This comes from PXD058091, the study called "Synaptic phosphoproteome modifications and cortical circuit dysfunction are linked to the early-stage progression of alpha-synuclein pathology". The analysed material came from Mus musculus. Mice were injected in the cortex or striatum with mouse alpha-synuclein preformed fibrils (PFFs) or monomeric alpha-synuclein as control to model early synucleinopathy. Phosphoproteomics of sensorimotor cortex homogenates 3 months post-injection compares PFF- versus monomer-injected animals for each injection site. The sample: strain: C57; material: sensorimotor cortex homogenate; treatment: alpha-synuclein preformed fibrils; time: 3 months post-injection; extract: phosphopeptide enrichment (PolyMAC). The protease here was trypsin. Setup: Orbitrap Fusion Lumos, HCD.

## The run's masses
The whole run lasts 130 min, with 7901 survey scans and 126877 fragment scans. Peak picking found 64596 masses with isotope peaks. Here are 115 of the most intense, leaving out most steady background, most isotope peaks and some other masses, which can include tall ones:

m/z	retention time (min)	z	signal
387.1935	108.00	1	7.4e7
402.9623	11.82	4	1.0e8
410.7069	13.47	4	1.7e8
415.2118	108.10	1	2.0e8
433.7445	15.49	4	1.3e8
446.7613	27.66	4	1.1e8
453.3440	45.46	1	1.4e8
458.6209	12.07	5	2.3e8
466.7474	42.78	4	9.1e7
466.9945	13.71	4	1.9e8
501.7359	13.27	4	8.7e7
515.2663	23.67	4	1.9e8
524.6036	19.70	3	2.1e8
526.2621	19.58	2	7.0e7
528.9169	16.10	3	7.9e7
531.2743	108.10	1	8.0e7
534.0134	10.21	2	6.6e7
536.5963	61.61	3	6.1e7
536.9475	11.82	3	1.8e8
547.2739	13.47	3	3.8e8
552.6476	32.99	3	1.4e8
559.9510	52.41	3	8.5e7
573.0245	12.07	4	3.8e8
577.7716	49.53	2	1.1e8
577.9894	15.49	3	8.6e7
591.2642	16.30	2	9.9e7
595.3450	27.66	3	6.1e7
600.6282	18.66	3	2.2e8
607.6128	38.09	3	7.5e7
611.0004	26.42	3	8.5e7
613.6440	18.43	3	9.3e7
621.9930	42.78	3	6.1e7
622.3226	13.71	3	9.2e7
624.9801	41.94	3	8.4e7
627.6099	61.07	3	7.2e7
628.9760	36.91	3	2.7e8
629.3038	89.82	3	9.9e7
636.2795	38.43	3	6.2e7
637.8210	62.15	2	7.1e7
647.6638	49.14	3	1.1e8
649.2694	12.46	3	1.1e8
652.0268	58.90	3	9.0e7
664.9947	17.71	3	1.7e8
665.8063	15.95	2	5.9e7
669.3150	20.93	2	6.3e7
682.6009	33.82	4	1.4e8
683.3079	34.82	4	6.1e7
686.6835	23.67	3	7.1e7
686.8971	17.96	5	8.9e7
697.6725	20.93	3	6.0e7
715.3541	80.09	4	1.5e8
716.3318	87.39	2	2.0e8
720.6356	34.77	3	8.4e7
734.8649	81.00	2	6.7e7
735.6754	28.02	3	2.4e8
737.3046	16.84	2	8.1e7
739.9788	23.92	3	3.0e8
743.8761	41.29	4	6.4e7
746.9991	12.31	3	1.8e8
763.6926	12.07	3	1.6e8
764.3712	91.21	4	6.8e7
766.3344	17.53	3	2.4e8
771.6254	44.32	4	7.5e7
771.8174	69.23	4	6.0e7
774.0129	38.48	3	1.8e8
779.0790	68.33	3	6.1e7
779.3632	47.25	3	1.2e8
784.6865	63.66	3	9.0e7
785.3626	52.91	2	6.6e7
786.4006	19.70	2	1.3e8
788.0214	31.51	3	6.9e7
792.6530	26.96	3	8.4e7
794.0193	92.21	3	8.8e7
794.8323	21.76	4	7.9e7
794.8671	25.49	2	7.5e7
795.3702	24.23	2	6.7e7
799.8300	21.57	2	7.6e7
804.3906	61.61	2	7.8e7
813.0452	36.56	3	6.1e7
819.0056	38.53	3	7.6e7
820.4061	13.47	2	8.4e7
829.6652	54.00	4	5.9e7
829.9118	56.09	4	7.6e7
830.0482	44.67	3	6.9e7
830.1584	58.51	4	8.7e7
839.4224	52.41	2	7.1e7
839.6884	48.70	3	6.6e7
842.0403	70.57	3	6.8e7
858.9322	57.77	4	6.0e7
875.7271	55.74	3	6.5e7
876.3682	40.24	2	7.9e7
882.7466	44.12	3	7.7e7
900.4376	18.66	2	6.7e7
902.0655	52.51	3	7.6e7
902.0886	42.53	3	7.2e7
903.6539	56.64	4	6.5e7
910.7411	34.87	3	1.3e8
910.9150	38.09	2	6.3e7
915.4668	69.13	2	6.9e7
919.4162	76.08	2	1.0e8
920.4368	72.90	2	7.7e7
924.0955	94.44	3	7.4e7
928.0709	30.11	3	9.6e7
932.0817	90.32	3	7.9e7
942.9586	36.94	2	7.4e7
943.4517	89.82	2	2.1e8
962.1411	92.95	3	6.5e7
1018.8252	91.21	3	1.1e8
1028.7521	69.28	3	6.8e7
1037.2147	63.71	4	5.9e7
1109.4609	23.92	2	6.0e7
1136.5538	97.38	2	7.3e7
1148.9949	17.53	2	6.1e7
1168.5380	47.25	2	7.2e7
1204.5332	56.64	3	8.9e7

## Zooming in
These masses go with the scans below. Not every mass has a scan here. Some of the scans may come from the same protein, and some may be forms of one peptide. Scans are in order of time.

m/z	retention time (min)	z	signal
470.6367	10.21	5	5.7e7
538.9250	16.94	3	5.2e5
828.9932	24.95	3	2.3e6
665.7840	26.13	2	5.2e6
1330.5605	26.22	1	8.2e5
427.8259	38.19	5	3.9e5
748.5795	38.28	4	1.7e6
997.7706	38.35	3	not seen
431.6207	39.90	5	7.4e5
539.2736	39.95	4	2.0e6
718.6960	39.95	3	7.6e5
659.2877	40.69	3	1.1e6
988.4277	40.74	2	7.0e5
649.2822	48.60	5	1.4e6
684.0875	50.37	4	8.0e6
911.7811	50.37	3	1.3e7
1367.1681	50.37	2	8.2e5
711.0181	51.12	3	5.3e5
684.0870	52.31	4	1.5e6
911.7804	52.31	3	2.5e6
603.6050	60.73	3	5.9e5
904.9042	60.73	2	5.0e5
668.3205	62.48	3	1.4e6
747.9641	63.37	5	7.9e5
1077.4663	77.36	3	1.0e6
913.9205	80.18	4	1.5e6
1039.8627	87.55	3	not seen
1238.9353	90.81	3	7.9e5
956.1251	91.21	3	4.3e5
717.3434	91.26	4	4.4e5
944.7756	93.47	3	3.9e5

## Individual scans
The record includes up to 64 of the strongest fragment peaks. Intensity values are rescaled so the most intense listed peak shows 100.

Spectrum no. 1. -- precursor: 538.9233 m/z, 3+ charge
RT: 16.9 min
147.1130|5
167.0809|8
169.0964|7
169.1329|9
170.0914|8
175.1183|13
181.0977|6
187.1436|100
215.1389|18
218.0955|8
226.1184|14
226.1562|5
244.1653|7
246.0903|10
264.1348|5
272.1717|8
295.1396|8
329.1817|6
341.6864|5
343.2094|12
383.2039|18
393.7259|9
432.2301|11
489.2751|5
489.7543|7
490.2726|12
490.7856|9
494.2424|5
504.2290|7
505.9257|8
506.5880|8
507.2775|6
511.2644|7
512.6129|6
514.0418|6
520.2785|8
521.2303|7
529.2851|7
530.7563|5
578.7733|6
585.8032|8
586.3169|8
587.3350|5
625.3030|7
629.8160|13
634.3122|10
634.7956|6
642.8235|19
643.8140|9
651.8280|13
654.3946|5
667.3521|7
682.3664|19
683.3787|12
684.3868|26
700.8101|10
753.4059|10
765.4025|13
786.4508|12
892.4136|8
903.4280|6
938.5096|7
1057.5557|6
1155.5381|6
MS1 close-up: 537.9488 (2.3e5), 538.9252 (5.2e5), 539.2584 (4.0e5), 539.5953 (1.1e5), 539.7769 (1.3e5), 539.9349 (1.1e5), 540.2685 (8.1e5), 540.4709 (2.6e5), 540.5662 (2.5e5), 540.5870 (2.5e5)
Peptide: TLNMTTS(+79.97)PEEKRK
Match confidence: likely
Other candidates: TLNMT(+79.97)TSPEEKRK, unlikely; TLNMTT(+79.97)SPEEKRK, unlikely
Fragment annotation (top candidate): 147.1130 y1 | 786.4508 y6 | 393.7259 y6^2 | 1155.5381 y9 | 700.8101 y11^2 | 215.1389 b2 | 329.1817 b3 | 1057.5557 y9-H3PO4 | 529.2851 y9-H3PO4^2 | 634.7956 y10-H2O^2 | 651.8280 y11-H3PO4^2 | 187.1436 a2

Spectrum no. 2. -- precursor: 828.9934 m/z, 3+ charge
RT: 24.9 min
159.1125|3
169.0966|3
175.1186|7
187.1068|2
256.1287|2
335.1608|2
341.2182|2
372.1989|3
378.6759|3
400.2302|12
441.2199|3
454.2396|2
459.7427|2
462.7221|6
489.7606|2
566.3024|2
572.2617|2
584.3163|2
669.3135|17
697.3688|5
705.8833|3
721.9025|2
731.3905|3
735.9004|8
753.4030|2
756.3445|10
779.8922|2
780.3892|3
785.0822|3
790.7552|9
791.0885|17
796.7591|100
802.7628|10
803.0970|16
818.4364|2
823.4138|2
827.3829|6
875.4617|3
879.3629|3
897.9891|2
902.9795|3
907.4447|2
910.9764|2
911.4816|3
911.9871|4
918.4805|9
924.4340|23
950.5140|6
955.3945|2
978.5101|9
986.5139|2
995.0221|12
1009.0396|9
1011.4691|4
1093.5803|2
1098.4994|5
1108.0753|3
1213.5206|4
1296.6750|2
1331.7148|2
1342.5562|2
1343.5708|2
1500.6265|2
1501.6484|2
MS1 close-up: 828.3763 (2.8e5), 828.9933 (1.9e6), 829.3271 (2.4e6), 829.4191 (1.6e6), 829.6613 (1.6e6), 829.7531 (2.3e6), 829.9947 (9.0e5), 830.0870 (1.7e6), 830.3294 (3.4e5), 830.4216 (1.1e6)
Peptide: VSTGDTS(+79.97)PC(+57.02)GTEDSSPASPMHER
Match confidence: likely
Other candidates: VSTGDT(+79.97)SPC(+57.02)GTEDSSPASPMHER, unlikely; VST(+79.97)GDTSPC(+57.02)GTEDSSPASPMHER, unlikely
Fragment annotation (top candidate): 175.1186 y1 | 441.2199 y3 | 572.2617 y4 | 669.3135 y5 | 335.1608 y5^2 | 756.3445 y6 | 378.6759 y6^2 | 827.3829 y7 | 924.4340 y8 | 462.7221 y8^2 | 1011.4691 y9 | 1098.4994 y10 | 1213.5206 y11 | 1342.5562 y12 | 1500.6265 y14 | 879.3629 y16^2 | 187.1068 b2 | 169.0966 b2-H2O | 159.1125 a2 | 256.1287 int(SPA) | 1343.5708 y12 13C

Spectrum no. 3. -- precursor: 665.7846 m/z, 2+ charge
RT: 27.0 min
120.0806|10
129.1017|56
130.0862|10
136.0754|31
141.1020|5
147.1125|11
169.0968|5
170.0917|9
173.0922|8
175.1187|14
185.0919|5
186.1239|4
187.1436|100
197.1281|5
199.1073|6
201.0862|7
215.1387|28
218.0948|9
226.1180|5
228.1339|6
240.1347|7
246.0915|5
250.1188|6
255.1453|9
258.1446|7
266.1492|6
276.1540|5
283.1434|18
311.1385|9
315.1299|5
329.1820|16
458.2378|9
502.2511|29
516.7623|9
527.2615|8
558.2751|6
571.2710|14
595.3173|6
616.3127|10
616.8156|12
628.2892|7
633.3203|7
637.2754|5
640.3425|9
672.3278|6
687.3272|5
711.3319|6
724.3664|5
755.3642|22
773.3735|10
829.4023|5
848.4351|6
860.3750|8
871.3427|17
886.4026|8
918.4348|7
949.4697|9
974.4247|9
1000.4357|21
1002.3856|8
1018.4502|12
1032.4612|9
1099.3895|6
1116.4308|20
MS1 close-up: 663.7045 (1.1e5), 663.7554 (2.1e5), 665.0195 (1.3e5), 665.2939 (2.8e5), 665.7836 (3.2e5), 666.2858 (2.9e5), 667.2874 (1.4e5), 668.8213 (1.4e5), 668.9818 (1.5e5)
Peptide: TLNMTTS(+79.97)PEEK
Match confidence: confident
Other candidates: none close
Fragment annotation: 147.1125 y1 | 276.1540 y2 | 502.2511 y4 | 871.3427 y7 | 1002.3856 y8 | 1116.4308 y9 | 215.1387 b2 | 329.1820 b3 | 129.1017 y1-H2O | 130.0862 y1-NH3 | 258.1446 y2-H2O | 571.2710 y5-H3PO4 | 773.3735 y7-H3PO4 | 1018.4502 y9-H3PO4 | 197.1281 b2-H2O | 187.1436 a2 | 218.0948 int(NM-CO) | 228.1339 int(LN) | 246.0915 int(NM)

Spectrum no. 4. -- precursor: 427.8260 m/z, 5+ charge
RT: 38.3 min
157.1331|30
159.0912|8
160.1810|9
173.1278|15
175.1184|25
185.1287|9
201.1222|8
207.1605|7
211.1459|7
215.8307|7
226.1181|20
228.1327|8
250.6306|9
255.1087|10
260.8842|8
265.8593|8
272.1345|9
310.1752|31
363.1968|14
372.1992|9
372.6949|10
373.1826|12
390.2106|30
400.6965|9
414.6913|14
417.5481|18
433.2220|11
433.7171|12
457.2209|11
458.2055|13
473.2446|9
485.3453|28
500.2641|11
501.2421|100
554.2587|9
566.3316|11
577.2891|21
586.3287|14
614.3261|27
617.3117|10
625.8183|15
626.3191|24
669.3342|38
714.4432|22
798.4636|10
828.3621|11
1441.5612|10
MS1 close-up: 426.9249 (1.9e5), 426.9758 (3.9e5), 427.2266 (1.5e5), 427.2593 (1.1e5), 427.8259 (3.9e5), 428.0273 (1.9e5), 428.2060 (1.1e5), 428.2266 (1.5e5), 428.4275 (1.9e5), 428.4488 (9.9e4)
Peptide: DRTQIALSPNNHEVHIYK
Match confidence: probable
Other candidates: none close
Fragment annotation: 310.1752 y2 | 577.2891 y9^2 | 625.8183 y10^2 | 417.5481 y10^3 | 669.3342 y11^2 | 272.1345 b2 | 373.1826 b3 | 501.2421 b4 | 614.3261 b5 | 255.1087 b2-NH3 | 473.2446 a4 | 586.3287 a5

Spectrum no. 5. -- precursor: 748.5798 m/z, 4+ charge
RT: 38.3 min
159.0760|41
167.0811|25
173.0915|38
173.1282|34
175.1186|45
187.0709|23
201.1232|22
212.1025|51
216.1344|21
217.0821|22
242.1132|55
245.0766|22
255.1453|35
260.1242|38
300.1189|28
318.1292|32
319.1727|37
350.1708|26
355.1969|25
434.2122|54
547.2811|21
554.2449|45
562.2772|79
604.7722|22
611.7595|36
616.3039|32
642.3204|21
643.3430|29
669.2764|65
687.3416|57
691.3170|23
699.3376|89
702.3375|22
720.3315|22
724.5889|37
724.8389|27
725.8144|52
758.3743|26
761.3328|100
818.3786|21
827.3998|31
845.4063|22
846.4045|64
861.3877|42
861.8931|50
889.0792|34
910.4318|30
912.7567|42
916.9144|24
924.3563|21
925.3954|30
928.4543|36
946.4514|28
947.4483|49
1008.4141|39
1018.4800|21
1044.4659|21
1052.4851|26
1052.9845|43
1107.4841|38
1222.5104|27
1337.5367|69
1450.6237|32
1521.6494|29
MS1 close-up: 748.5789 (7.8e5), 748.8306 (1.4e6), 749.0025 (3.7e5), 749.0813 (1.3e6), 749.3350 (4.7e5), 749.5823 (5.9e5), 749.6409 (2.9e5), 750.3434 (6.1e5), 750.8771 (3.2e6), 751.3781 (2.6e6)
Peptide: GTADETSKS(+79.97)GKQSIAIDDC(+57.02)TFHQC(+57.02)VR
Match confidence: likely
Other candidates: GTADETS(+79.97)KSGKQSIAIDDC(+57.02)TFHQC(+57.02)VR, unlikely; GTADET(+79.97)SKSGKQSIAIDDC(+57.02)TFHQC(+57.02)VR, unlikely
Fragment annotation (top candidate): 175.1186 y1 | 562.2772 y4 | 699.3376 y5 | 350.1708 y5^2 | 846.4045 y6 | 947.4483 y7 | 1107.4841 y8 | 554.2449 y8^2 | 1222.5104 y9 | 611.7595 y9^2 | 1337.5367 y10 | 669.2764 y10^2 | 1450.6237 y11 | 725.8144 y11^2 | 1521.6494 y12 | 761.3328 y12^2 | 861.3877 y14^2 | 159.0760 b2 | 916.9144 y15-NH3^2 | 1052.4851 y18-H3PO4^2 | 212.1025 b3-H2O | 173.0915 int(TA) | 173.1282 int(SI-CO) | 187.0709 int(AD) | 201.1232 int(SI) | 216.1344 int(SK) | 217.0821 int(DE-CO) | 245.0766 int(DE) | 300.1189 int(ETS-H2O) | 318.1292 int(ETS) | 861.8931 y14^2 13C | 1052.9845 y18-H3PO4^2 13C

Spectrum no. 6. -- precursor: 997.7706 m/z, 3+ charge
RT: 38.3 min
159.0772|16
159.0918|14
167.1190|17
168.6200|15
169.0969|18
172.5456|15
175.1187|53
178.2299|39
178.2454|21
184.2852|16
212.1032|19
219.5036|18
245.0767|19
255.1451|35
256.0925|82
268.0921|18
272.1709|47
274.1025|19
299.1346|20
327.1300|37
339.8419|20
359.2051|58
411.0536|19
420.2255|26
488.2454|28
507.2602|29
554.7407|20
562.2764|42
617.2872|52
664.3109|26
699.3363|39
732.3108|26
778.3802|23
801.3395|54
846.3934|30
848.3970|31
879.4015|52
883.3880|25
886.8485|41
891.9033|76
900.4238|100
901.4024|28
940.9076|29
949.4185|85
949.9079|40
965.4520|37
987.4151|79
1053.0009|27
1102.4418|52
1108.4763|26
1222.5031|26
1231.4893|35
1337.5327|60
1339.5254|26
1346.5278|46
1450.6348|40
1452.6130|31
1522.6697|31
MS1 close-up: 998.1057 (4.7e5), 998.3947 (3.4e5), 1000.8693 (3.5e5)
Peptide: GTADETSKSGKQS(+79.97)IAIDDC(+57.02)TFHQC(+57.02)VR
Match confidence: unlikely
Other candidates: GTADETS(+79.97)KSGKQSIAIDDC(+57.02)TFHQC(+57.02)VR, unlikely; GTADETSKS(+79.97)GKQSIAIDDC(+57.02)TFHQC(+57.02)VR, unlikely; GTADET(+79.97)SKSGKQSIAIDDC(+57.02)TFHQC(+57.02)VR, unlikely
Fragment annotation (top candidate): 175.1187 y1 | 562.2764 y4 | 699.3363 y5 | 846.3934 y6 | 1222.5031 y9 | 1337.5327 y10 | 1450.6348 y11 | 159.0772 b2 | 212.1032 b3-H2O | 327.1300 b4-H2O | 1452.6130 b14-H2O

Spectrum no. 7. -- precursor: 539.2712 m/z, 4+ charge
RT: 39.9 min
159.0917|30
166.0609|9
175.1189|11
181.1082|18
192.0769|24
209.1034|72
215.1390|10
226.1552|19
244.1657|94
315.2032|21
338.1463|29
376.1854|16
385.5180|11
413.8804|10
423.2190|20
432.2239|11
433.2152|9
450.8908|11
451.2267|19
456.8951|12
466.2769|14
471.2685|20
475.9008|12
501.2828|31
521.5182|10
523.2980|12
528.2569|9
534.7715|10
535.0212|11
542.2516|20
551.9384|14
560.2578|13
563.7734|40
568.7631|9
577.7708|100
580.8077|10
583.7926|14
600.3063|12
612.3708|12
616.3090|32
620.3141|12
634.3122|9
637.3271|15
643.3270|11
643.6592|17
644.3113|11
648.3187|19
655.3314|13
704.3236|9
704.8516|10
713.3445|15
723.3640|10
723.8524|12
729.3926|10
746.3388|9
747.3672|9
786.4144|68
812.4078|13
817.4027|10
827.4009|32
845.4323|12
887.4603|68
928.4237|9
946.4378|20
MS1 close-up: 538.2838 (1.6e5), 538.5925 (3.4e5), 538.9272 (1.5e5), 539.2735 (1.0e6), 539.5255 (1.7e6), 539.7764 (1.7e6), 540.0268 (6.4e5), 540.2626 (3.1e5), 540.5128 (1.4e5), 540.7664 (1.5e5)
Peptide: AHELKEHN(+0.98)GHITGIDWAPK
Match confidence: probable
Other candidates: none close
Fragment annotation: 244.1657 y2 | 315.2032 y3 | 501.2828 y4 | 616.3090 y5 | 729.3926 y6 | 786.4144 y7 | 887.4603 y8 | 655.3314 y12^2 | 521.5182 y18^4 | 209.1034 b2 | 338.1463 b3 | 451.2267 b4 | 845.4323 b7 | 423.2190 b7^2 | 577.7708 b10^2 | 385.5180 b10^3 | 634.3122 b11^2 | 456.8951 b12^3 | 713.3445 b13^2 | 475.9008 b13^3 | 827.4009 b15^2 | 551.9384 b15^3 | 226.1552 y2-H2O | 433.2152 b4-H2O | 568.7631 b10-H2O^2 | 181.1082 a2 | 534.7715 prec-H2O^4 | 535.0212 prec-NH3^4 | 215.1390 int(IT) | 159.0917 immonium W

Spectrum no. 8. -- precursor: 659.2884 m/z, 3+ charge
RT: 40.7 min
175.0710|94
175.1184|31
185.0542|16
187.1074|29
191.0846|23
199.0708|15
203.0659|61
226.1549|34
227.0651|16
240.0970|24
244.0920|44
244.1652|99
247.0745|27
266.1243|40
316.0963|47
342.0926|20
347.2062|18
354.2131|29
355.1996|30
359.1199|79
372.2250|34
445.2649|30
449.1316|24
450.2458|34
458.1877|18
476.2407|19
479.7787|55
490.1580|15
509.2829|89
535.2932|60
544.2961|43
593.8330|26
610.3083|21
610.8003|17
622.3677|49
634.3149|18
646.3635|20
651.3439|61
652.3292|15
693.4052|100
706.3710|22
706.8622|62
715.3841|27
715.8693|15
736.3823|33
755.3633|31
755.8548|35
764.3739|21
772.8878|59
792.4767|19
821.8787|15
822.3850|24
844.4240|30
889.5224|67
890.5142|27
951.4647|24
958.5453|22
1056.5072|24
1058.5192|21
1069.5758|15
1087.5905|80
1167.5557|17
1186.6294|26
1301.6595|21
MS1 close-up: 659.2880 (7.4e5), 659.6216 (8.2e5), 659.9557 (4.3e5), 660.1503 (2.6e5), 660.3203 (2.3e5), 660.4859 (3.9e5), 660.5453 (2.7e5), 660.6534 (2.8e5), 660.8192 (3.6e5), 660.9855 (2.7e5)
Peptide: DSMDQDVES(+79.97)PVAIHQPK
Match confidence: confident
Other candidates: none close
Fragment annotation: 244.1652 y2 | 372.2250 y3 | 509.2829 y4 | 622.3677 y5 | 693.4052 y6 | 347.2062 y6^2 | 792.4767 y7 | 889.5224 y8 | 445.2649 y8^2 | 764.3739 y13^2 | 821.8787 y14^2 | 203.0659 b2 | 449.1316 b4 | 226.1549 y2-H2O | 354.2131 y3-H2O | 355.1996 y3-NH3 | 958.5453 y9-H3PO4 | 479.7787 y9-H3PO4^2 | 1087.5905 y10-H3PO4 | 1167.5557 y10-H2O | 544.2961 y10-H3PO4^2 | 593.8330 y11-H3PO4^2 | 634.3149 y11-NH3^2 | 651.3439 y12-H3PO4^2 | 715.3841 y13-H3PO4^2 | 755.3633 y13-H2O^2 | 755.8548 y13-NH3^2 | 772.8878 y14-H3PO4^2 | 185.0542 b2-H2O | 316.0963 b3-H2O | 175.0710 a2 | 244.0920 int(DQ) | 247.0745 int(MD) | 266.1243 int(HQ) | 359.1199 int(DQD) | 450.2458 int(AIHQ) | 458.1877 int(DQDV) | 490.1580 int(MDQD) | 646.3635 int(PVAIHQ) | 822.3850 y14^2 13C

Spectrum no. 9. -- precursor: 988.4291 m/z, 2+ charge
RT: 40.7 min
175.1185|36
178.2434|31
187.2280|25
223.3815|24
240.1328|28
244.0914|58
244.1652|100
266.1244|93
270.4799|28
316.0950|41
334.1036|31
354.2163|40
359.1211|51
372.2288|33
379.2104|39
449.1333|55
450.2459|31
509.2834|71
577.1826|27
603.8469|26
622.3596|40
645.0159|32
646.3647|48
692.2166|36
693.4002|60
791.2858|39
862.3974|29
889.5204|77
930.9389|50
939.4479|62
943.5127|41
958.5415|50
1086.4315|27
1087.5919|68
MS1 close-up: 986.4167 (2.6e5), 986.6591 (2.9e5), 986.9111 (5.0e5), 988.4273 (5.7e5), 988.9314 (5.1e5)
Same neutral mass as scan 8, at another charge and at about the same time. Recurring here: that scan's b4, y2, y3, y4, y5, y6 and y8.
Peptide: DSMDQDVES(+79.97)PVAIHQPK
Match confidence: confident
Other candidates: none close
Fragment annotation: 244.1652 y2 | 372.2288 y3 | 509.2834 y4 | 622.3596 y5 | 693.4002 y6 | 889.5204 y8 | 334.1036 b3 | 449.1333 b4 | 577.1826 b5 | 692.2166 b6 | 791.2858 b7 | 958.5415 y9-H3PO4 | 1087.5919 y10-H3PO4 | 316.0950 b3-H2O | 939.4479 prec-H3PO4^2 | 244.0914 int(DQ) | 266.1244 int(HQ) | 359.1211 int(DQD) | 379.2104 int(IHQ) | 450.2459 int(AIHQ) | 646.3647 int(PVAIHQ)

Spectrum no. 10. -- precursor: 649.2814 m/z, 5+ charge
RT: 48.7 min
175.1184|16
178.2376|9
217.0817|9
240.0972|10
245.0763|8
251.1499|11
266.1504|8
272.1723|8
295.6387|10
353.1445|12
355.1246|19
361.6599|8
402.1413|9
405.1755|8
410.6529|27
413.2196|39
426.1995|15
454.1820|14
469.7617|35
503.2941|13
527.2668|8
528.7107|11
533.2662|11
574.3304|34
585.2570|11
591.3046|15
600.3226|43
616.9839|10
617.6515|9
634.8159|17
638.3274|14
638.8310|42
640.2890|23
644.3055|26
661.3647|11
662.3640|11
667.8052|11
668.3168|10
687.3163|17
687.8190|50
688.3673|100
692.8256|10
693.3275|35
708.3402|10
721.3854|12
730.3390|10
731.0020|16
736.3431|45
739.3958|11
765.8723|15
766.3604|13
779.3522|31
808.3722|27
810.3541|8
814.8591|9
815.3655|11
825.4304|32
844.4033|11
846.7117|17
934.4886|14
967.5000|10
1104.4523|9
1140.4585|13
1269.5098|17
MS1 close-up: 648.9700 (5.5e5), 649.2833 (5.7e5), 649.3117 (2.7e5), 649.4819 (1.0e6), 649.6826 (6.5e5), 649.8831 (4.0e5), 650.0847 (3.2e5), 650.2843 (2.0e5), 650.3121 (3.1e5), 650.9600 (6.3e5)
Peptide: KS(+79.97)HSANDSEEFFREDDSGADLHNATNLR
Match confidence: possible
Other candidates: KSHS(+79.97)ANDSEEFFREDDSGADLHNATNLR, possible
Fragment annotation (top candidate): 175.1184 y1 | 503.2941 y4 | 574.3304 y5 | 688.3673 y6 | 825.4304 y7 | 413.2196 y7^2 | 469.7617 y8^2 | 591.3046 y11^2 | 634.8159 y12^2 | 644.3055 y17^3 | 693.3275 y18^3 | 736.3431 y19^3 | 779.3522 y20^3 | 808.3722 y21^3 | 846.7117 y22^3 | 217.0817 b3^2 | 353.1445 b6^2 | 410.6529 b7^2 | 361.6599 b7-H3PO4^2 | 402.1413 b7-NH3^2 | 405.1755 b8-H3PO4^2 | 1269.5098 b22-NH3^2 | 245.0763 int(ED) | 251.1499 int(LH)

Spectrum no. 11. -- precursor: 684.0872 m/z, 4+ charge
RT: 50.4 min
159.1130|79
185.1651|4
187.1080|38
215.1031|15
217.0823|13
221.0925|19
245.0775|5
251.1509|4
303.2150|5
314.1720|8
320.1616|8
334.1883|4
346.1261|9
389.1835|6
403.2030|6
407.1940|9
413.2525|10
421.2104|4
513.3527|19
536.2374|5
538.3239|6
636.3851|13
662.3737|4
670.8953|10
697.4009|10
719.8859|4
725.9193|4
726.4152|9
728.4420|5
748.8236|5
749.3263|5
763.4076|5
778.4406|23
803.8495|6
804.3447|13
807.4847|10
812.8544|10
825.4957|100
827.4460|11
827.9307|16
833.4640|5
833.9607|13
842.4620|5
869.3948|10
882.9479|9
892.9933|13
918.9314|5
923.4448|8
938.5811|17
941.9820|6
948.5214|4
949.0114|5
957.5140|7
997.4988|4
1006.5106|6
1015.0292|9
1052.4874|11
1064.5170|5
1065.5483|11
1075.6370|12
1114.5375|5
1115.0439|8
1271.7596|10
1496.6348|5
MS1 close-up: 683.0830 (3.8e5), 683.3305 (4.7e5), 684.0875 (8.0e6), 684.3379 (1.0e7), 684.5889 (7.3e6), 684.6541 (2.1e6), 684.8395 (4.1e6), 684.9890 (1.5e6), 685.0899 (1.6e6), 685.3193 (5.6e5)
Peptide: SVYGVTDETQSQS(+79.97)PVHIPSQPIRK
Match confidence: confident
Other candidates: none close
Fragment annotation: 303.2150 y2 | 513.3527 y4 | 728.4420 y6 | 825.4957 y7 | 413.2525 y7^2 | 938.5811 y8 | 1075.6370 y9 | 538.3239 y9^2 | 1271.7596 y11 | 636.3851 y11^2 | 719.8859 y12^2 | 941.9820 y16^2 | 1006.5106 y17^2 | 1114.5375 y19^2 | 187.1080 b2 | 407.1940 b4 | 807.4847 y7-H2O | 670.8953 y12-H3PO4^2 | 778.4406 y14-H3PO4^2 | 882.9479 y15-NH3^2 | 892.9933 y16-H3PO4^2 | 957.5140 y17-H3PO4^2 | 997.4988 y17-H2O^2 | 1015.0292 y18-H3PO4^2 | 1065.5483 y19-H3PO4^2 | 389.1835 b4-H2O | 159.1130 a2 | 217.0823 int(TD) | 221.0925 int(YG) | 245.0775 int(DE) | 251.1509 int(HI) | 320.1616 int(VYG) | 334.1883 int(PVH) | 346.1261 int(TDE) | 421.2104 int(YGVT) | 1115.0439 y19^2 13C

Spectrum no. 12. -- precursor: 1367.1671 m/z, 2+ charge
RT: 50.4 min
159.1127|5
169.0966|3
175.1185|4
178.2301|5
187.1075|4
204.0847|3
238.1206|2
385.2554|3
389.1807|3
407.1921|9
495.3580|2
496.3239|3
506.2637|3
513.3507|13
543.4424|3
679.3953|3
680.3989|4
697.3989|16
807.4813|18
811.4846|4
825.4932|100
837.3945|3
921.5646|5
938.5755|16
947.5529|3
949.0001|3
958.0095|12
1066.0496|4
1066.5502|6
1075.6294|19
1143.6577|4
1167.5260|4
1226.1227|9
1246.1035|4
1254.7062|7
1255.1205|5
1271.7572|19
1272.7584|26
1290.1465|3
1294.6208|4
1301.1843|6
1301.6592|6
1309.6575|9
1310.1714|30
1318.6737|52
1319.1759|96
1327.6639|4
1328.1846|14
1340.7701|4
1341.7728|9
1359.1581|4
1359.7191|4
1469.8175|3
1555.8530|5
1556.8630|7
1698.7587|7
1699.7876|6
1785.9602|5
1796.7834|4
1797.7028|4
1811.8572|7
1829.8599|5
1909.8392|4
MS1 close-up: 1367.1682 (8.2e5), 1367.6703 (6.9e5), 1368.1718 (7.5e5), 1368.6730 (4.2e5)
The same neutral mass as scan 11, in a different charge state and at about the same time. The peaks in common include that scan's b2, b4, y4, y7, y8, y9 and y11.
Peptide: SVYGVTDETQSQS(+79.97)PVHIPSQPIRK
Match confidence: possible
Other candidates: SVYGVT(+79.97)DETQSQSPVHIPSQPIRK, unlikely; SVYGVTDETQS(+79.97)QSPVHIPSQPIRK, unlikely
Fragment annotation (top candidate): 513.3507 y4 | 825.4932 y7 | 938.5755 y8 | 1075.6294 y9 | 1271.7572 y11 | 187.1075 b2 | 407.1921 b4 | 506.2637 b5 | 1167.5260 b11 | 496.3239 y4-NH3 | 807.4813 y7-H2O | 1340.7701 y12-H3PO4 | 169.0966 b2-H2O | 389.1807 b4-H2O | 159.1127 a2 | 1272.7584 y11 13C

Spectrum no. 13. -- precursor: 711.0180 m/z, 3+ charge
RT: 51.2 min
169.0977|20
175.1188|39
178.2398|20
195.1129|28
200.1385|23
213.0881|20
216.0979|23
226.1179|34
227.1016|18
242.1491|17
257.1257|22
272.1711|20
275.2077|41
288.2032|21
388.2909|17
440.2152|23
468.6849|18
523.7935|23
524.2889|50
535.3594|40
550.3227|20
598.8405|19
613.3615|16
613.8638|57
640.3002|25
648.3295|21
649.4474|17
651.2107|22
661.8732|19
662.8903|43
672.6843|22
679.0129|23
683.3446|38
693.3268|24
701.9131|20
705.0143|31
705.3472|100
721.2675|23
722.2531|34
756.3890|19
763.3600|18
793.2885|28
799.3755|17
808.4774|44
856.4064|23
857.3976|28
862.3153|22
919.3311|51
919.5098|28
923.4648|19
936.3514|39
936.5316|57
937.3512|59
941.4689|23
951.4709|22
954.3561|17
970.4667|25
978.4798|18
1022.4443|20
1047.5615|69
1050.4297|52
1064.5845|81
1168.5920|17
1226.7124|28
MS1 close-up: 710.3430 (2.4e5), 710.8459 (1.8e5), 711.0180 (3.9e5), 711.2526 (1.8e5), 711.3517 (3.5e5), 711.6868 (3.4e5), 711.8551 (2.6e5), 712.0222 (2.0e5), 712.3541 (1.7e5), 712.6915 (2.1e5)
Peptide: QRSS(+79.97)EAASGIQQC(+57.02)LFLKK
Match confidence: possible
Other candidates: QRS(+79.97)SEAASGIQQC(+57.02)LFLKK, possible
Fragment annotation (top candidate): 275.2077 y2 | 388.2909 y3 | 535.3594 y4 | 808.4774 y6 | 936.5316 y7 | 1064.5845 y8 | 954.3561 b9 | 919.5098 y7-NH3 | 1047.5615 y8-NH3 | 524.2889 y8-NH3^2 | 651.2107 b5-NH3 | 721.2675 b6-H2O | 722.2531 b6-NH3 | 793.2885 b7-NH3 | 799.3755 b8-H3PO4 | 936.3514 b9-H2O | 937.3512 b9-NH3 | 468.6849 b9-H2O^2 | 1050.4297 b10-NH3 | 705.0143 prec-H2O^3 | 705.3472 prec-NH3^3 | 216.0979 int(ASG) | 242.1491 int(IQ) | 257.1257 int(QQ)

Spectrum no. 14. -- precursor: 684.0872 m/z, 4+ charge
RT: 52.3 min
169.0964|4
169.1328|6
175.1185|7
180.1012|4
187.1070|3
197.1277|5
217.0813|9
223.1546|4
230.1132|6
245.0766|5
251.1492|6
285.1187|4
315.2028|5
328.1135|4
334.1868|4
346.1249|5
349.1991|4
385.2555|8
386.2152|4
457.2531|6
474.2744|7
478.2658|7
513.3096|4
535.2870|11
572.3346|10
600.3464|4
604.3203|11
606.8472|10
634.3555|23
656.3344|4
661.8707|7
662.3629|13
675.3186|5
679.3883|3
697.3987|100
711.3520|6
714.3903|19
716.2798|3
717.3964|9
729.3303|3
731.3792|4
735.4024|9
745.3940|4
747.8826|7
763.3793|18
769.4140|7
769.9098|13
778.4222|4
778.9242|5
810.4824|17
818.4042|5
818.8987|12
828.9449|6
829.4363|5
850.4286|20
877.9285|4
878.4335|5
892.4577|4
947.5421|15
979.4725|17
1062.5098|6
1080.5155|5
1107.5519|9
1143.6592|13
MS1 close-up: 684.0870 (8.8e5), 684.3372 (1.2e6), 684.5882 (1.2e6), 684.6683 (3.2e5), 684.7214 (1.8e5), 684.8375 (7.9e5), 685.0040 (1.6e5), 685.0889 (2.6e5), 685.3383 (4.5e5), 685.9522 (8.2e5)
Peptide: KSVYGVTDETQSQS(+79.97)PVHIPSQPIR
Match confidence: probable
Other candidates: none close
Fragment annotation: 175.1185 y1 | 385.2555 y3 | 513.3096 y4 | 600.3464 y5 | 697.3987 y6 | 349.1991 y6^2 | 810.4824 y7 | 947.5421 y8 | 474.2744 y8^2 | 1143.6592 y10 | 572.3346 y10^2 | 763.3793 y13^2 | 877.9285 y15^2 | 315.2028 b3 | 478.2658 b4 | 535.2870 b5 | 634.3555 b6 | 735.4024 b7 | 850.4286 b8 | 979.4725 b9 | 1080.5155 b10 | 679.3883 y6-H2O | 606.8472 y11-H3PO4^2 | 711.3520 y12-NH3^2 | 714.3903 y13-H3PO4^2 | 778.4222 y14-H3PO4^2 | 818.4042 y14-H2O^2 | 818.8987 y14-NH3^2 | 828.9449 y15-H3PO4^2 | 717.3964 b7-H2O | 1062.5098 b10-H2O | 169.0964 int(SV-H2O) | 169.1328 int(PV-CO) | 187.1070 int(SV) | 197.1277 int(PV) | 217.0813 int(TD) | 223.1546 int(HI-CO) | 230.1132 int(TQ) | 245.0766 int(DE) | 251.1492 int(HI) | 328.1135 int(TDE-H2O) | 334.1868 int(PVH) | 346.1249 int(TDE) | 778.9242 y14-H3PO4^2 13C | 878.4335 y15^2 13C

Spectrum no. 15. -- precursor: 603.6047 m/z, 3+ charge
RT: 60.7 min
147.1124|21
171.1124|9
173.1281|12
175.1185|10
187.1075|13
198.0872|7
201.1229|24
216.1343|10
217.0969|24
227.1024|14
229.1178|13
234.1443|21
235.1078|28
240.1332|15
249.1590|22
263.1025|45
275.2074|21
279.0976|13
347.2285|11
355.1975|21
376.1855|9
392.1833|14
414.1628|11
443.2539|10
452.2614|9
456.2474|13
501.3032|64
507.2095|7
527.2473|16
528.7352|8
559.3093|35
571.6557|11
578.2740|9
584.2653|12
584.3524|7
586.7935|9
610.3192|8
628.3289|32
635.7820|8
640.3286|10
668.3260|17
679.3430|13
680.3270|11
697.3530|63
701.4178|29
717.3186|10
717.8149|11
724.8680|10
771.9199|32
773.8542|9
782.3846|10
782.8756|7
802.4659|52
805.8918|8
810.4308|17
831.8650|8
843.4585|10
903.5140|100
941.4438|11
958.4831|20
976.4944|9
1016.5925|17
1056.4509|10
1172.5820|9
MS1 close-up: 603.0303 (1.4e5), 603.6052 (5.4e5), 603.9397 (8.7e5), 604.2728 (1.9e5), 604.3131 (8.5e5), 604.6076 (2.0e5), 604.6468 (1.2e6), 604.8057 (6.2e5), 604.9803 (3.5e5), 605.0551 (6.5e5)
Peptide: FDLYDVDSKS(+79.97)PDLSK
Match confidence: probable
Other candidates: none close
Fragment annotation: 147.1124 y1 | 234.1443 y2 | 347.2285 y3 | 559.3093 y5 | 941.4438 y8 | 1056.4509 y9 | 528.7352 y9^2 | 578.2740 y10^2 | 635.7820 y11^2 | 717.3186 y12^2 | 773.8542 y13^2 | 263.1025 b2 | 376.1855 b3 | 216.1343 y2-H2O | 628.3289 y6-H3PO4 | 843.4585 y8-H3PO4 | 958.4831 y9-H3PO4 | 1172.5820 y11-H3PO4 | 586.7935 y11-H3PO4^2 | 668.3260 y12-H3PO4^2 | 724.8680 y13-H3PO4^2 | 782.3846 y14-H3PO4^2 | 235.1078 a2 | 392.1833 int(DLY) | 507.2095 int(DLYD) | 717.8149 y12^2 13C

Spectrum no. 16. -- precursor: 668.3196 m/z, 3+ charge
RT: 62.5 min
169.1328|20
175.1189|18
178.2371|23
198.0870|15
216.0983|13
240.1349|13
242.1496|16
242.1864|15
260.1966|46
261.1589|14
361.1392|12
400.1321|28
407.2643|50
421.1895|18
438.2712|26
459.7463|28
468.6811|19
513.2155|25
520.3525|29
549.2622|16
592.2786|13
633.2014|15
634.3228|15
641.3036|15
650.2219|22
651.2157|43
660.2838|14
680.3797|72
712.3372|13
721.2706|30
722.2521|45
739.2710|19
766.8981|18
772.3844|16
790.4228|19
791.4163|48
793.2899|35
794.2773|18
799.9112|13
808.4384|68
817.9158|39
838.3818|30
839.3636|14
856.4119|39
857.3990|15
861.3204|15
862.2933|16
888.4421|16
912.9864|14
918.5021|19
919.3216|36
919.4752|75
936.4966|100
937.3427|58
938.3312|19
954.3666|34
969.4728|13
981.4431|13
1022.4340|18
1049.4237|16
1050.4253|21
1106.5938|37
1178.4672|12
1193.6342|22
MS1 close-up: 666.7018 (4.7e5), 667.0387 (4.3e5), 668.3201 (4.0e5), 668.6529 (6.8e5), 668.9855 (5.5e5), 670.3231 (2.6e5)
Peptide: QRS(+79.97)SEAASGIQQC(+57.02)LFLK
Match confidence: possible
Other candidates: QRSS(+79.97)EAASGIQQC(+57.02)LFLK, possible
Fragment annotation (top candidate): 260.1966 y2 | 407.2643 y3 | 520.3525 y4 | 680.3797 y5 | 808.4384 y6 | 936.4966 y7 | 1106.5938 y9 | 1193.6342 y10 | 739.2710 b6 | 954.3666 b9 | 242.1864 y2-H2O | 791.4163 y6-NH3 | 919.4752 y7-NH3 | 651.2157 b5-NH3 | 641.3036 b6-H3PO4 | 721.2706 b6-H2O | 722.2521 b6-NH3 | 361.1392 b6-H2O^2 | 712.3372 b7-H3PO4 | 793.2899 b7-NH3 | 937.3427 b9-NH3 | 468.6811 b9-H2O^2 | 969.4728 b10-H3PO4 | 1050.4253 b10-NH3 | 198.0870 int(ASG-H2O) | 216.0983 int(ASG) | 242.1496 int(IQ) | 261.1589 int(LF) | 421.1895 int(C(+57.02)LF)

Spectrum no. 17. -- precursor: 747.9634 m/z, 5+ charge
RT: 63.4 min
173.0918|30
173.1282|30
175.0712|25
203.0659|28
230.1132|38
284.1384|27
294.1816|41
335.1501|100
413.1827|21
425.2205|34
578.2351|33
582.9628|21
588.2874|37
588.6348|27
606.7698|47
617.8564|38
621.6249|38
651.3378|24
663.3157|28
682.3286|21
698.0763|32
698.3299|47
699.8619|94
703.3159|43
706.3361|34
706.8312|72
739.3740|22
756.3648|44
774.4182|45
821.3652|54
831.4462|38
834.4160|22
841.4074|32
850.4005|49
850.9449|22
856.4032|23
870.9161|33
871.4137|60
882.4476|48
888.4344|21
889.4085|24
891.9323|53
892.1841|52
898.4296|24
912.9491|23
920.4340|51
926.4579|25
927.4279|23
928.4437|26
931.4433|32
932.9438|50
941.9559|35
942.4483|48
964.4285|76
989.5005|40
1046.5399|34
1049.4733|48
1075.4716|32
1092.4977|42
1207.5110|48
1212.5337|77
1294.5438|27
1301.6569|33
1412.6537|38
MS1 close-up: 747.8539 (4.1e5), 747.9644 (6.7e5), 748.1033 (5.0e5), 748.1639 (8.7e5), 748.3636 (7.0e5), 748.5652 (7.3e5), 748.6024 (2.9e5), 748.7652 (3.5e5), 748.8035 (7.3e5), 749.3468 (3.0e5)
Peptide: ATTEDRNTALETLHQNSITQVSIYEVDKQDC(+57.02)R
Match confidence: confident
Other candidates: none close
Fragment annotation: 335.1501 y2 | 578.2351 y4 | 706.3361 y5 | 821.3652 y6 | 920.4340 y7 | 1049.4733 y8 | 1212.5337 y9 | 606.7698 y9^2 | 663.3157 y10^2 | 1412.6537 y11 | 706.8312 y11^2 | 756.3648 y12^2 | 870.9161 y14^2 | 888.4344 y22^3 | 173.0918 b2 | 889.4085 b8 | 841.4074 b15^2 | 898.4296 b16^2 | 941.9559 b17^2 | 932.9438 b17-H2O^2 | 989.5005 b18-H2O^2 | 871.4137 y14^2 13C

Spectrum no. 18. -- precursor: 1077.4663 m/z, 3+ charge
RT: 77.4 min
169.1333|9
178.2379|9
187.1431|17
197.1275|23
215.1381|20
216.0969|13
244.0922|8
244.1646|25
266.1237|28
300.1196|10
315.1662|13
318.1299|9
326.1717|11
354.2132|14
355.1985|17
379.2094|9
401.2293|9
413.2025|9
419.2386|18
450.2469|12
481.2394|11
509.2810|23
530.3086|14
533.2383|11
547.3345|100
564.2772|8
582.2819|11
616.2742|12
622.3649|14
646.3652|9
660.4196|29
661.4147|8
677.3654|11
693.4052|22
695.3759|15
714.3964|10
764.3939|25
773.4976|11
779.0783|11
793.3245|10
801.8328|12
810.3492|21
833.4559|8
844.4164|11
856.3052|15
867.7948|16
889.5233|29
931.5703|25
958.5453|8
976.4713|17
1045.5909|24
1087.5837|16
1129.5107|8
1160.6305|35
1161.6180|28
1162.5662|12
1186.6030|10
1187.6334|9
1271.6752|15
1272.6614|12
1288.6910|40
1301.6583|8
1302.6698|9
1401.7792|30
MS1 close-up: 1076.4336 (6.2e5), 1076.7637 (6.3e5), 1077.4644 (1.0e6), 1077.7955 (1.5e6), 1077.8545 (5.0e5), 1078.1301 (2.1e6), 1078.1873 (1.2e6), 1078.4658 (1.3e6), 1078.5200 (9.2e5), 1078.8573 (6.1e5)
Compared with scan 9, this peptide measures about 1254.53 Da heavier. Recurring here: that scan's y2, y4, y5, y6 and y8.
Peptide: LTESMTNVLEGDS(+79.97)MDQDVES(+79.97)PVAIHQPK
Match confidence: possible
Other candidates: LTES(+79.97)MTNVLEGDSMDQDVES(+79.97)PVAIHQPK, unlikely; LTESMT(+79.97)NVLEGDSMDQDVES(+79.97)PVAIHQPK, unlikely
Fragment annotation (top candidate): 244.1646 y2 | 509.2810 y4 | 622.3649 y5 | 693.4052 y6 | 889.5233 y8 | 215.1381 b2 | 354.2132 y3-H2O | 355.1985 y3-NH3 | 958.5453 y9-H3PO4 | 1087.5837 y10-H3PO4 | 197.1275 b2-H2O | 326.1717 b3-H2O | 413.2025 b4-H2O | 187.1431 a2 | 300.1196 int(TES-H2O) | 315.1662 int(TNV) | 318.1299 int(TES) | 379.2094 int(IHQ) | 450.2469 int(AIHQ) | 646.3652 int(PVAIHQ)

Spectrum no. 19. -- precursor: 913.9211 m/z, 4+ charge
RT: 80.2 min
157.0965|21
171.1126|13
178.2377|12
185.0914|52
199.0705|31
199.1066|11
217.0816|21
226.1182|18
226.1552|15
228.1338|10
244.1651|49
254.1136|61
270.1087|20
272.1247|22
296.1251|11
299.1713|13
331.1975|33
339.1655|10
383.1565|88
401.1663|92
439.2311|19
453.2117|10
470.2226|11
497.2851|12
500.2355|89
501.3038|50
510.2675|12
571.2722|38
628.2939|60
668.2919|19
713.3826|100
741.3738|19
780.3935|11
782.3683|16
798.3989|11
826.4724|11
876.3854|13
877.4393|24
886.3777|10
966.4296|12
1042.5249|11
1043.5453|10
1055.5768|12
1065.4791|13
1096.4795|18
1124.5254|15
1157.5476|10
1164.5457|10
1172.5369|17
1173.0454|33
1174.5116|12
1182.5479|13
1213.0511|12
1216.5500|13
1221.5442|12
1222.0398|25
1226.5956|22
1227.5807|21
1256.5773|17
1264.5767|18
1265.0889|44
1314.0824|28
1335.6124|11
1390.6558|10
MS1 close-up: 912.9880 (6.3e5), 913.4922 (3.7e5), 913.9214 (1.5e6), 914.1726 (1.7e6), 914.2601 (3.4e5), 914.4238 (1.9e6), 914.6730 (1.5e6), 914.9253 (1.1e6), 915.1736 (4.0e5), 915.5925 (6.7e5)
Peptide: (+42.01)-AASEVAGLGAGTPSPSESSALC(+57.02)ASKS(+79.97)DESLPDGLSPK
Match confidence: unlikely
Other candidates: (+42.01)-AASEVAGLGAGTPSPSESS(+79.97)ALC(+57.02)ASKSDESLPDGLSPK, unlikely; (+42.01)-AASEVAGLGAGTPSPSES(+79.97)SALC(+57.02)ASKSDESLPDGLSPK, unlikely; (+42.01)-AASEVAGLGAGTPSPSESSALC(+57.02)ASKSDES(+79.97)LPDGLSPK, unlikely
Fragment annotation (top candidate): 244.1651 y2 | 331.1975 y3 | 501.3038 y5 | 713.3826 y7 | 826.4724 y8 | 1221.5442 y23^2 | 185.0914 b2 | 272.1247 b3 | 401.1663 b4 | 500.2355 b5 | 571.2722 b6 | 628.2939 b7 | 741.3738 b8 | 798.3989 b9 | 226.1552 y2-H2O | 1226.5956 y12-H3PO4 | 254.1136 b3-H2O | 383.1565 b4-H2O | 780.3935 b9-H2O | 157.0965 a2 | 171.1126 int(VA) | 199.0705 int(SE-H2O) | 199.1066 int(TP) | 217.0816 int(SE) | 228.1338 int(VAG) | 270.1087 int(PDG) | 299.1713 int(AGLG) | 470.2226 int(PDGLS) | 1222.0398 y23^2 13C

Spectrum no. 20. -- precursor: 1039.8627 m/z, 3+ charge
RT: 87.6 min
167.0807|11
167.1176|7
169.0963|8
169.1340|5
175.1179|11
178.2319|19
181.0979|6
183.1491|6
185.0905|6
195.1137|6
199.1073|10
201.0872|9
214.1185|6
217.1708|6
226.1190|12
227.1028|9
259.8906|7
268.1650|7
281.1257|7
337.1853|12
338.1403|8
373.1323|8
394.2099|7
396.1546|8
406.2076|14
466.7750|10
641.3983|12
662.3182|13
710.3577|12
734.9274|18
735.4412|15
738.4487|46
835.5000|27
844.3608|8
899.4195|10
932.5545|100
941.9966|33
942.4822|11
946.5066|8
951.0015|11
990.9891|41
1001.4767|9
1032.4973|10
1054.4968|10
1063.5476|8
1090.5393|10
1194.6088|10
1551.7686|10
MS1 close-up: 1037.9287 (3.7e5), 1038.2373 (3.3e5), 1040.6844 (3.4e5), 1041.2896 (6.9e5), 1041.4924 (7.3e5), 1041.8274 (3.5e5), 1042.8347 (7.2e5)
Peptide: NS(+79.97)PGLGSLVSPHGPHMPPAASIPPPPGLGGIK selected as M+1
Match confidence: possible
Other candidates: NSPGLGSLVS(+79.97)PHGPHMPPAASIPPPPGLGGIK selected as M+1, unlikely; NSPGLGS(+79.97)LVSPHGPHMPPAASIPPPPGLGGIK selected as M+1, unlikely
Fragment annotation (top candidate): 641.3983 y7 | 738.4487 y8 | 835.5000 y9 | 932.5545 y10 | 734.9274 y16^2 | 281.1257 b3-H3PO4 | 710.3577 b15-H3PO4^2 | 268.1650 int(PGL) | 337.1853 int(PPAA)

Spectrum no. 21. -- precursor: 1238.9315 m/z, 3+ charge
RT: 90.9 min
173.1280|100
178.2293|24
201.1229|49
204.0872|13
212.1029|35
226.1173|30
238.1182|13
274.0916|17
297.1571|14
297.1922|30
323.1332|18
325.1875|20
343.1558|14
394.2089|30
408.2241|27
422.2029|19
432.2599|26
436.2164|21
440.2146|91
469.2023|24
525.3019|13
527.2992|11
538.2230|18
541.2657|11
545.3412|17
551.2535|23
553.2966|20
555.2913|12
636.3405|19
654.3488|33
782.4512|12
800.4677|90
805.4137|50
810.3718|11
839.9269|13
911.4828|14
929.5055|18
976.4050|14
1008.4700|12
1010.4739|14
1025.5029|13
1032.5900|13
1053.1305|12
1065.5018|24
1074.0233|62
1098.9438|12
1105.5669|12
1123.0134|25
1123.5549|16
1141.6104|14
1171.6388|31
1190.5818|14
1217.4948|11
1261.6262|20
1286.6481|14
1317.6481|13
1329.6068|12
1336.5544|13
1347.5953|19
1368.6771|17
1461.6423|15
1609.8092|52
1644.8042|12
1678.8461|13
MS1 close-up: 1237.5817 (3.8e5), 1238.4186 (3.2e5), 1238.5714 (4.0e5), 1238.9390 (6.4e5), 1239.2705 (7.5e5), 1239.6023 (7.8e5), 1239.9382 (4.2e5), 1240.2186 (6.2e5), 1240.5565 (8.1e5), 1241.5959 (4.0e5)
Peptide: SIEPGGIDITLSSSLPQAGDS(+79.97)PPEDNKEPGTLWVK
Match confidence: probable
Other candidates: none close
Fragment annotation: 432.2599 y3 | 545.3412 y4 | 800.4677 y7 | 929.5055 y8 | 1171.6388 y10 | 1609.8092 y14 | 805.4137 y14^2 | 1010.4739 y18^2 | 1123.0134 y20^2 | 1644.8042 y31^2 | 201.1229 b2 | 541.2657 b6 | 654.3488 b7 | 782.4512 y7-H2O | 911.4828 y8-H2O | 839.9269 y15-H3PO4^2 | 1025.5029 y19-H3PO4^2 | 1065.5018 y19-H2O^2 | 1074.0233 y20-H3PO4^2 | 1317.6481 y25-H3PO4^2 | 636.3405 b7-H2O | 1678.8461 b17-NH3 | 173.1280 a2 | 212.1029 int(PGG) | 226.1173 int(PQ) | 297.1571 int(PQA) | 325.1875 int(PGGI) | 440.2146 int(PGGID) | 469.2023 int(PQAGD) | 553.2966 int(PGGIDI) | 555.2913 int(PGTLW)

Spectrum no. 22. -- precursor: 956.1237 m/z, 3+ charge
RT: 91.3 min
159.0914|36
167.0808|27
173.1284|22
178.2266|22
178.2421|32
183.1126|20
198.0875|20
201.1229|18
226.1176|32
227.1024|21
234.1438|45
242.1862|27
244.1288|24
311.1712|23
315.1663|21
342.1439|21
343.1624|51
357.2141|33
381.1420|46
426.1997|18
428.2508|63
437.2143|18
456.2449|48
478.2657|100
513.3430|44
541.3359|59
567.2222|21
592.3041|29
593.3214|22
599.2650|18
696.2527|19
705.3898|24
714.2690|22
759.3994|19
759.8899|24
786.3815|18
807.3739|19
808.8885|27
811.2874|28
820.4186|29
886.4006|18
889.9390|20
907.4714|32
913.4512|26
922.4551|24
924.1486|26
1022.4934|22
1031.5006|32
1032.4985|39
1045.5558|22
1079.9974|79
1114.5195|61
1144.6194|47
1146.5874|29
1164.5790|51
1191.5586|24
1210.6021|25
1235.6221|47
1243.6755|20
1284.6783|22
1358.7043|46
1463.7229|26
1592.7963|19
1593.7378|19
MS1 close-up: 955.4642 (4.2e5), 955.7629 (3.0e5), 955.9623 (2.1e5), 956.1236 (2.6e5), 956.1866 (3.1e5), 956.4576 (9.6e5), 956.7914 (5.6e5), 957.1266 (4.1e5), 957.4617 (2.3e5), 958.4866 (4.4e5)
Peptide: IKDALPS(+79.97)PGEWEDLASEKDINPFSK
Match confidence: confident
Other candidates: none close
Fragment annotation: 234.1438 y2 | 478.2657 y4 | 592.3041 y5 | 705.3898 y6 | 820.4186 y7 | 1164.5790 y10 | 1235.6221 y11 | 1463.7229 y13 | 1592.7963 y14 | 889.9390 y15^2 | 1031.5006 y18^2 | 242.1862 b2 | 357.2141 b3 | 428.2508 b4 | 541.3359 b5 | 1146.5874 y10-H2O | 1022.4934 y18-H2O^2 | 1114.5195 y20-H3PO4^2 | 807.3739 b14-H2O^2 | 886.4006 b16-H2O^2 | 1032.4985 b19-H3PO4^2 | 513.3430 a5 | 244.1288 int(KD) | 315.1663 int(KDA) | 343.1624 int(DIN) | 714.2690 int(PGEWED) | 159.0914 immonium W

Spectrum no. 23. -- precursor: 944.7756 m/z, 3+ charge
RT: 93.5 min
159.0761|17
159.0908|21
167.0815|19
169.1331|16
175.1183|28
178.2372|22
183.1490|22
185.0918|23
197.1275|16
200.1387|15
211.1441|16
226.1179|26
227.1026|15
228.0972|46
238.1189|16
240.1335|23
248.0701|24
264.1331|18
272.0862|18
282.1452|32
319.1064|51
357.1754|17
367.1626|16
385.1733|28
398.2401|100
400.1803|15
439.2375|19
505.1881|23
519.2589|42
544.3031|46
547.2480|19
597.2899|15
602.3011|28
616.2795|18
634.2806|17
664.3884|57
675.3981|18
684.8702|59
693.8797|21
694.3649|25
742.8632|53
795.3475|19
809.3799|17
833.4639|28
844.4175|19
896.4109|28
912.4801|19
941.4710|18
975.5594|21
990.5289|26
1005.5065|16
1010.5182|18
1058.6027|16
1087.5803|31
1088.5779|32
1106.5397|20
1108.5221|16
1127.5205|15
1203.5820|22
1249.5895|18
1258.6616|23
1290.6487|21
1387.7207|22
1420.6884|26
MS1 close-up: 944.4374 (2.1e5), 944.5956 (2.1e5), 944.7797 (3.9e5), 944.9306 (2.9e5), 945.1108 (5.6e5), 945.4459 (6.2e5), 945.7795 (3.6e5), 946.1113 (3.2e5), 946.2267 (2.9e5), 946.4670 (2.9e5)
Peptide: SC(+57.02)AWPTSNFSPLPPSPPIMIS(+79.97)SPPGK
Match confidence: possible
Other candidates: SC(+57.02)AWPTSNFSPLPPSPPIMISS(+79.97)PPGK, possible
Fragment annotation (top candidate): 398.2401 y4 | 896.4109 y8 | 1106.5397 y10 | 1203.5820 y11 | 602.3011 y11^2 | 742.8632 y14^2 | 248.0701 b2 | 319.1064 b3 | 505.1881 b4 | 693.8797 y14-H3PO4^2 | 264.1331 int(PPS-H2O) | 282.1452 int(PPS) | 400.1803 int(PTSN) | 439.2375 int(PPIM) | 547.2480 int(PTSNF) | 634.2806 int(PTSNFS) | 159.0908 immonium W

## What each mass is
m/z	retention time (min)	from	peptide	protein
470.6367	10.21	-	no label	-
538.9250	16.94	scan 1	TLNMTTS(+79.97)PEEKRK (site uncertain)	Gmps
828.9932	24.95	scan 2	VSTGDTS(+79.97)PC(+57.02)GTEDSSPASPMHER (site uncertain)	Uncharacterized protein KIAA0930 homolog (Q3UE31)
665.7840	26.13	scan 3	TLNMTTS(+79.97)PEEK	Gmps
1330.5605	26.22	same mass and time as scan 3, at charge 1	TLNMTTS(+79.97)PEEK	Gmps
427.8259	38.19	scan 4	DRTQIALSPNNHEVHIYK	Arpc1a
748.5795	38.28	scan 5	GTADETSKS(+79.97)GKQSIAIDDC(+57.02)TFHQC(+57.02)VR (site uncertain)	Ap2m1
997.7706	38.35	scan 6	GTADETSKSGKQS(+79.97)IAIDDC(+57.02)TFHQC(+57.02)VR (only a guess)	Ap2m1, if the peptide is right
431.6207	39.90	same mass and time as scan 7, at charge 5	AHELKEHN(+0.98)GHITGIDWAPK	Arpc1a
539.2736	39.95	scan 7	AHELKEHN(+0.98)GHITGIDWAPK	Arpc1a
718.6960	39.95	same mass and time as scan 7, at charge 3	AHELKEHN(+0.98)GHITGIDWAPK	Arpc1a
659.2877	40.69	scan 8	DSMDQDVES(+79.97)PVAIHQPK	Kcnj6
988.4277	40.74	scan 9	DSMDQDVES(+79.97)PVAIHQPK	Kcnj6
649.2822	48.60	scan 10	KS(+79.97)HSANDSEEFFREDDSGADLHNATNLR (site uncertain)	Uncharacterized protein KIAA0930 homolog (Q3UE31)
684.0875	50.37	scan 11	SVYGVTDETQSQS(+79.97)PVHIPSQPIRK	Rgs6
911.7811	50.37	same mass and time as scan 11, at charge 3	SVYGVTDETQSQS(+79.97)PVHIPSQPIRK	Rgs6
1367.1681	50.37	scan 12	SVYGVTDETQSQS(+79.97)PVHIPSQPIRK (site uncertain)	Rgs6
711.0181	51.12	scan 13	QRSS(+79.97)EAASGIQQC(+57.02)LFLKK (site uncertain)	Trim32
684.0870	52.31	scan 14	KSVYGVTDETQSQS(+79.97)PVHIPSQPIR	Rgs6
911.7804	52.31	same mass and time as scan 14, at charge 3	KSVYGVTDETQSQS(+79.97)PVHIPSQPIR	Rgs6
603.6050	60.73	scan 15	FDLYDVDSKS(+79.97)PDLSK	Cpne5
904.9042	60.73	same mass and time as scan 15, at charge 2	FDLYDVDSKS(+79.97)PDLSK	Cpne5
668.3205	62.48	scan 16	QRS(+79.97)SEAASGIQQC(+57.02)LFLK (site uncertain)	Trim32
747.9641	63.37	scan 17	ATTEDRNTALETLHQNSITQVSIYEVDKQDC(+57.02)R	Arpc1a
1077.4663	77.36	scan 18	LTESMTNVLEGDS(+79.97)MDQDVES(+79.97)PVAIHQPK (site uncertain)	Kcnj6
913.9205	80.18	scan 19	(+42.01)-AASEVAGLGAGTPSPSESSALC(+57.02)ASKS(+79.97)DESLPDGLSPK (only a guess)	Rnf214, if the peptide is right
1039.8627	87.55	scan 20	NS(+79.97)PGLGSLVSPHGPHMPPAASIPPPPGLGGIK selected as M+1 (site uncertain)	Rnf214
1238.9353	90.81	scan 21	SIEPGGIDITLSSSLPQAGDS(+79.97)PPEDNKEPGTLWVK	Ncoa7
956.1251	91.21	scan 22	IKDALPS(+79.97)PGEWEDLASEKDINPFSK	Ncoa7
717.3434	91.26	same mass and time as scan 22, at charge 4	IKDALPS(+79.97)PGEWEDLASEKDINPFSK	Ncoa7
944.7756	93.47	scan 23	SC(+57.02)AWPTSNFSPLPPSPPIMIS(+79.97)SPPGK (site uncertain)	Enah

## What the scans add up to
- Scans 1 and 3: 2 peptides of GMP synthase [glutamine-hydrolyzing] (Gmps, Q3THK7). These scans cover residues 326-338 of its 693 residues.
- Scans 2 and 10: 2 peptides of Uncharacterized protein KIAA0930 homolog (Q3UE31). These scans cover residues 262-284 and 321-348 of its 404 residues.
- Scans 4, 7 and 17: 3 peptides of Actin-related protein 2/3 complex subunit 1A (Arpc1a, Q9R0Q6). These scans cover residues 19-36, 45-63 and 310-341 of its 370 residues.
- Scans 8, 9 and 18: 2 peptides of G protein-activated inward rectifier potassium channel 2 (Kcnj6, Q0VB45). These scans cover residues 6-33 of its 425 residues.
- Scans 11, 12 and 14: 2 peptides of Regulator of G-protein signaling 6 (Rgs6, Q9Z2H2). These scans cover residues 231-255 of its 472 residues.
- Scans 13 and 16: 2 peptides of E3 ubiquitin-protein ligase TRIM32 (Trim32, Q8CH72). These scans cover residues 345-362 of its 655 residues.
- Scans 21 and 22: 2 peptides of Ncoa7 protein (Ncoa7, B9EIW5). These scans cover residues 292-316 and 537-571 of its 932 residues.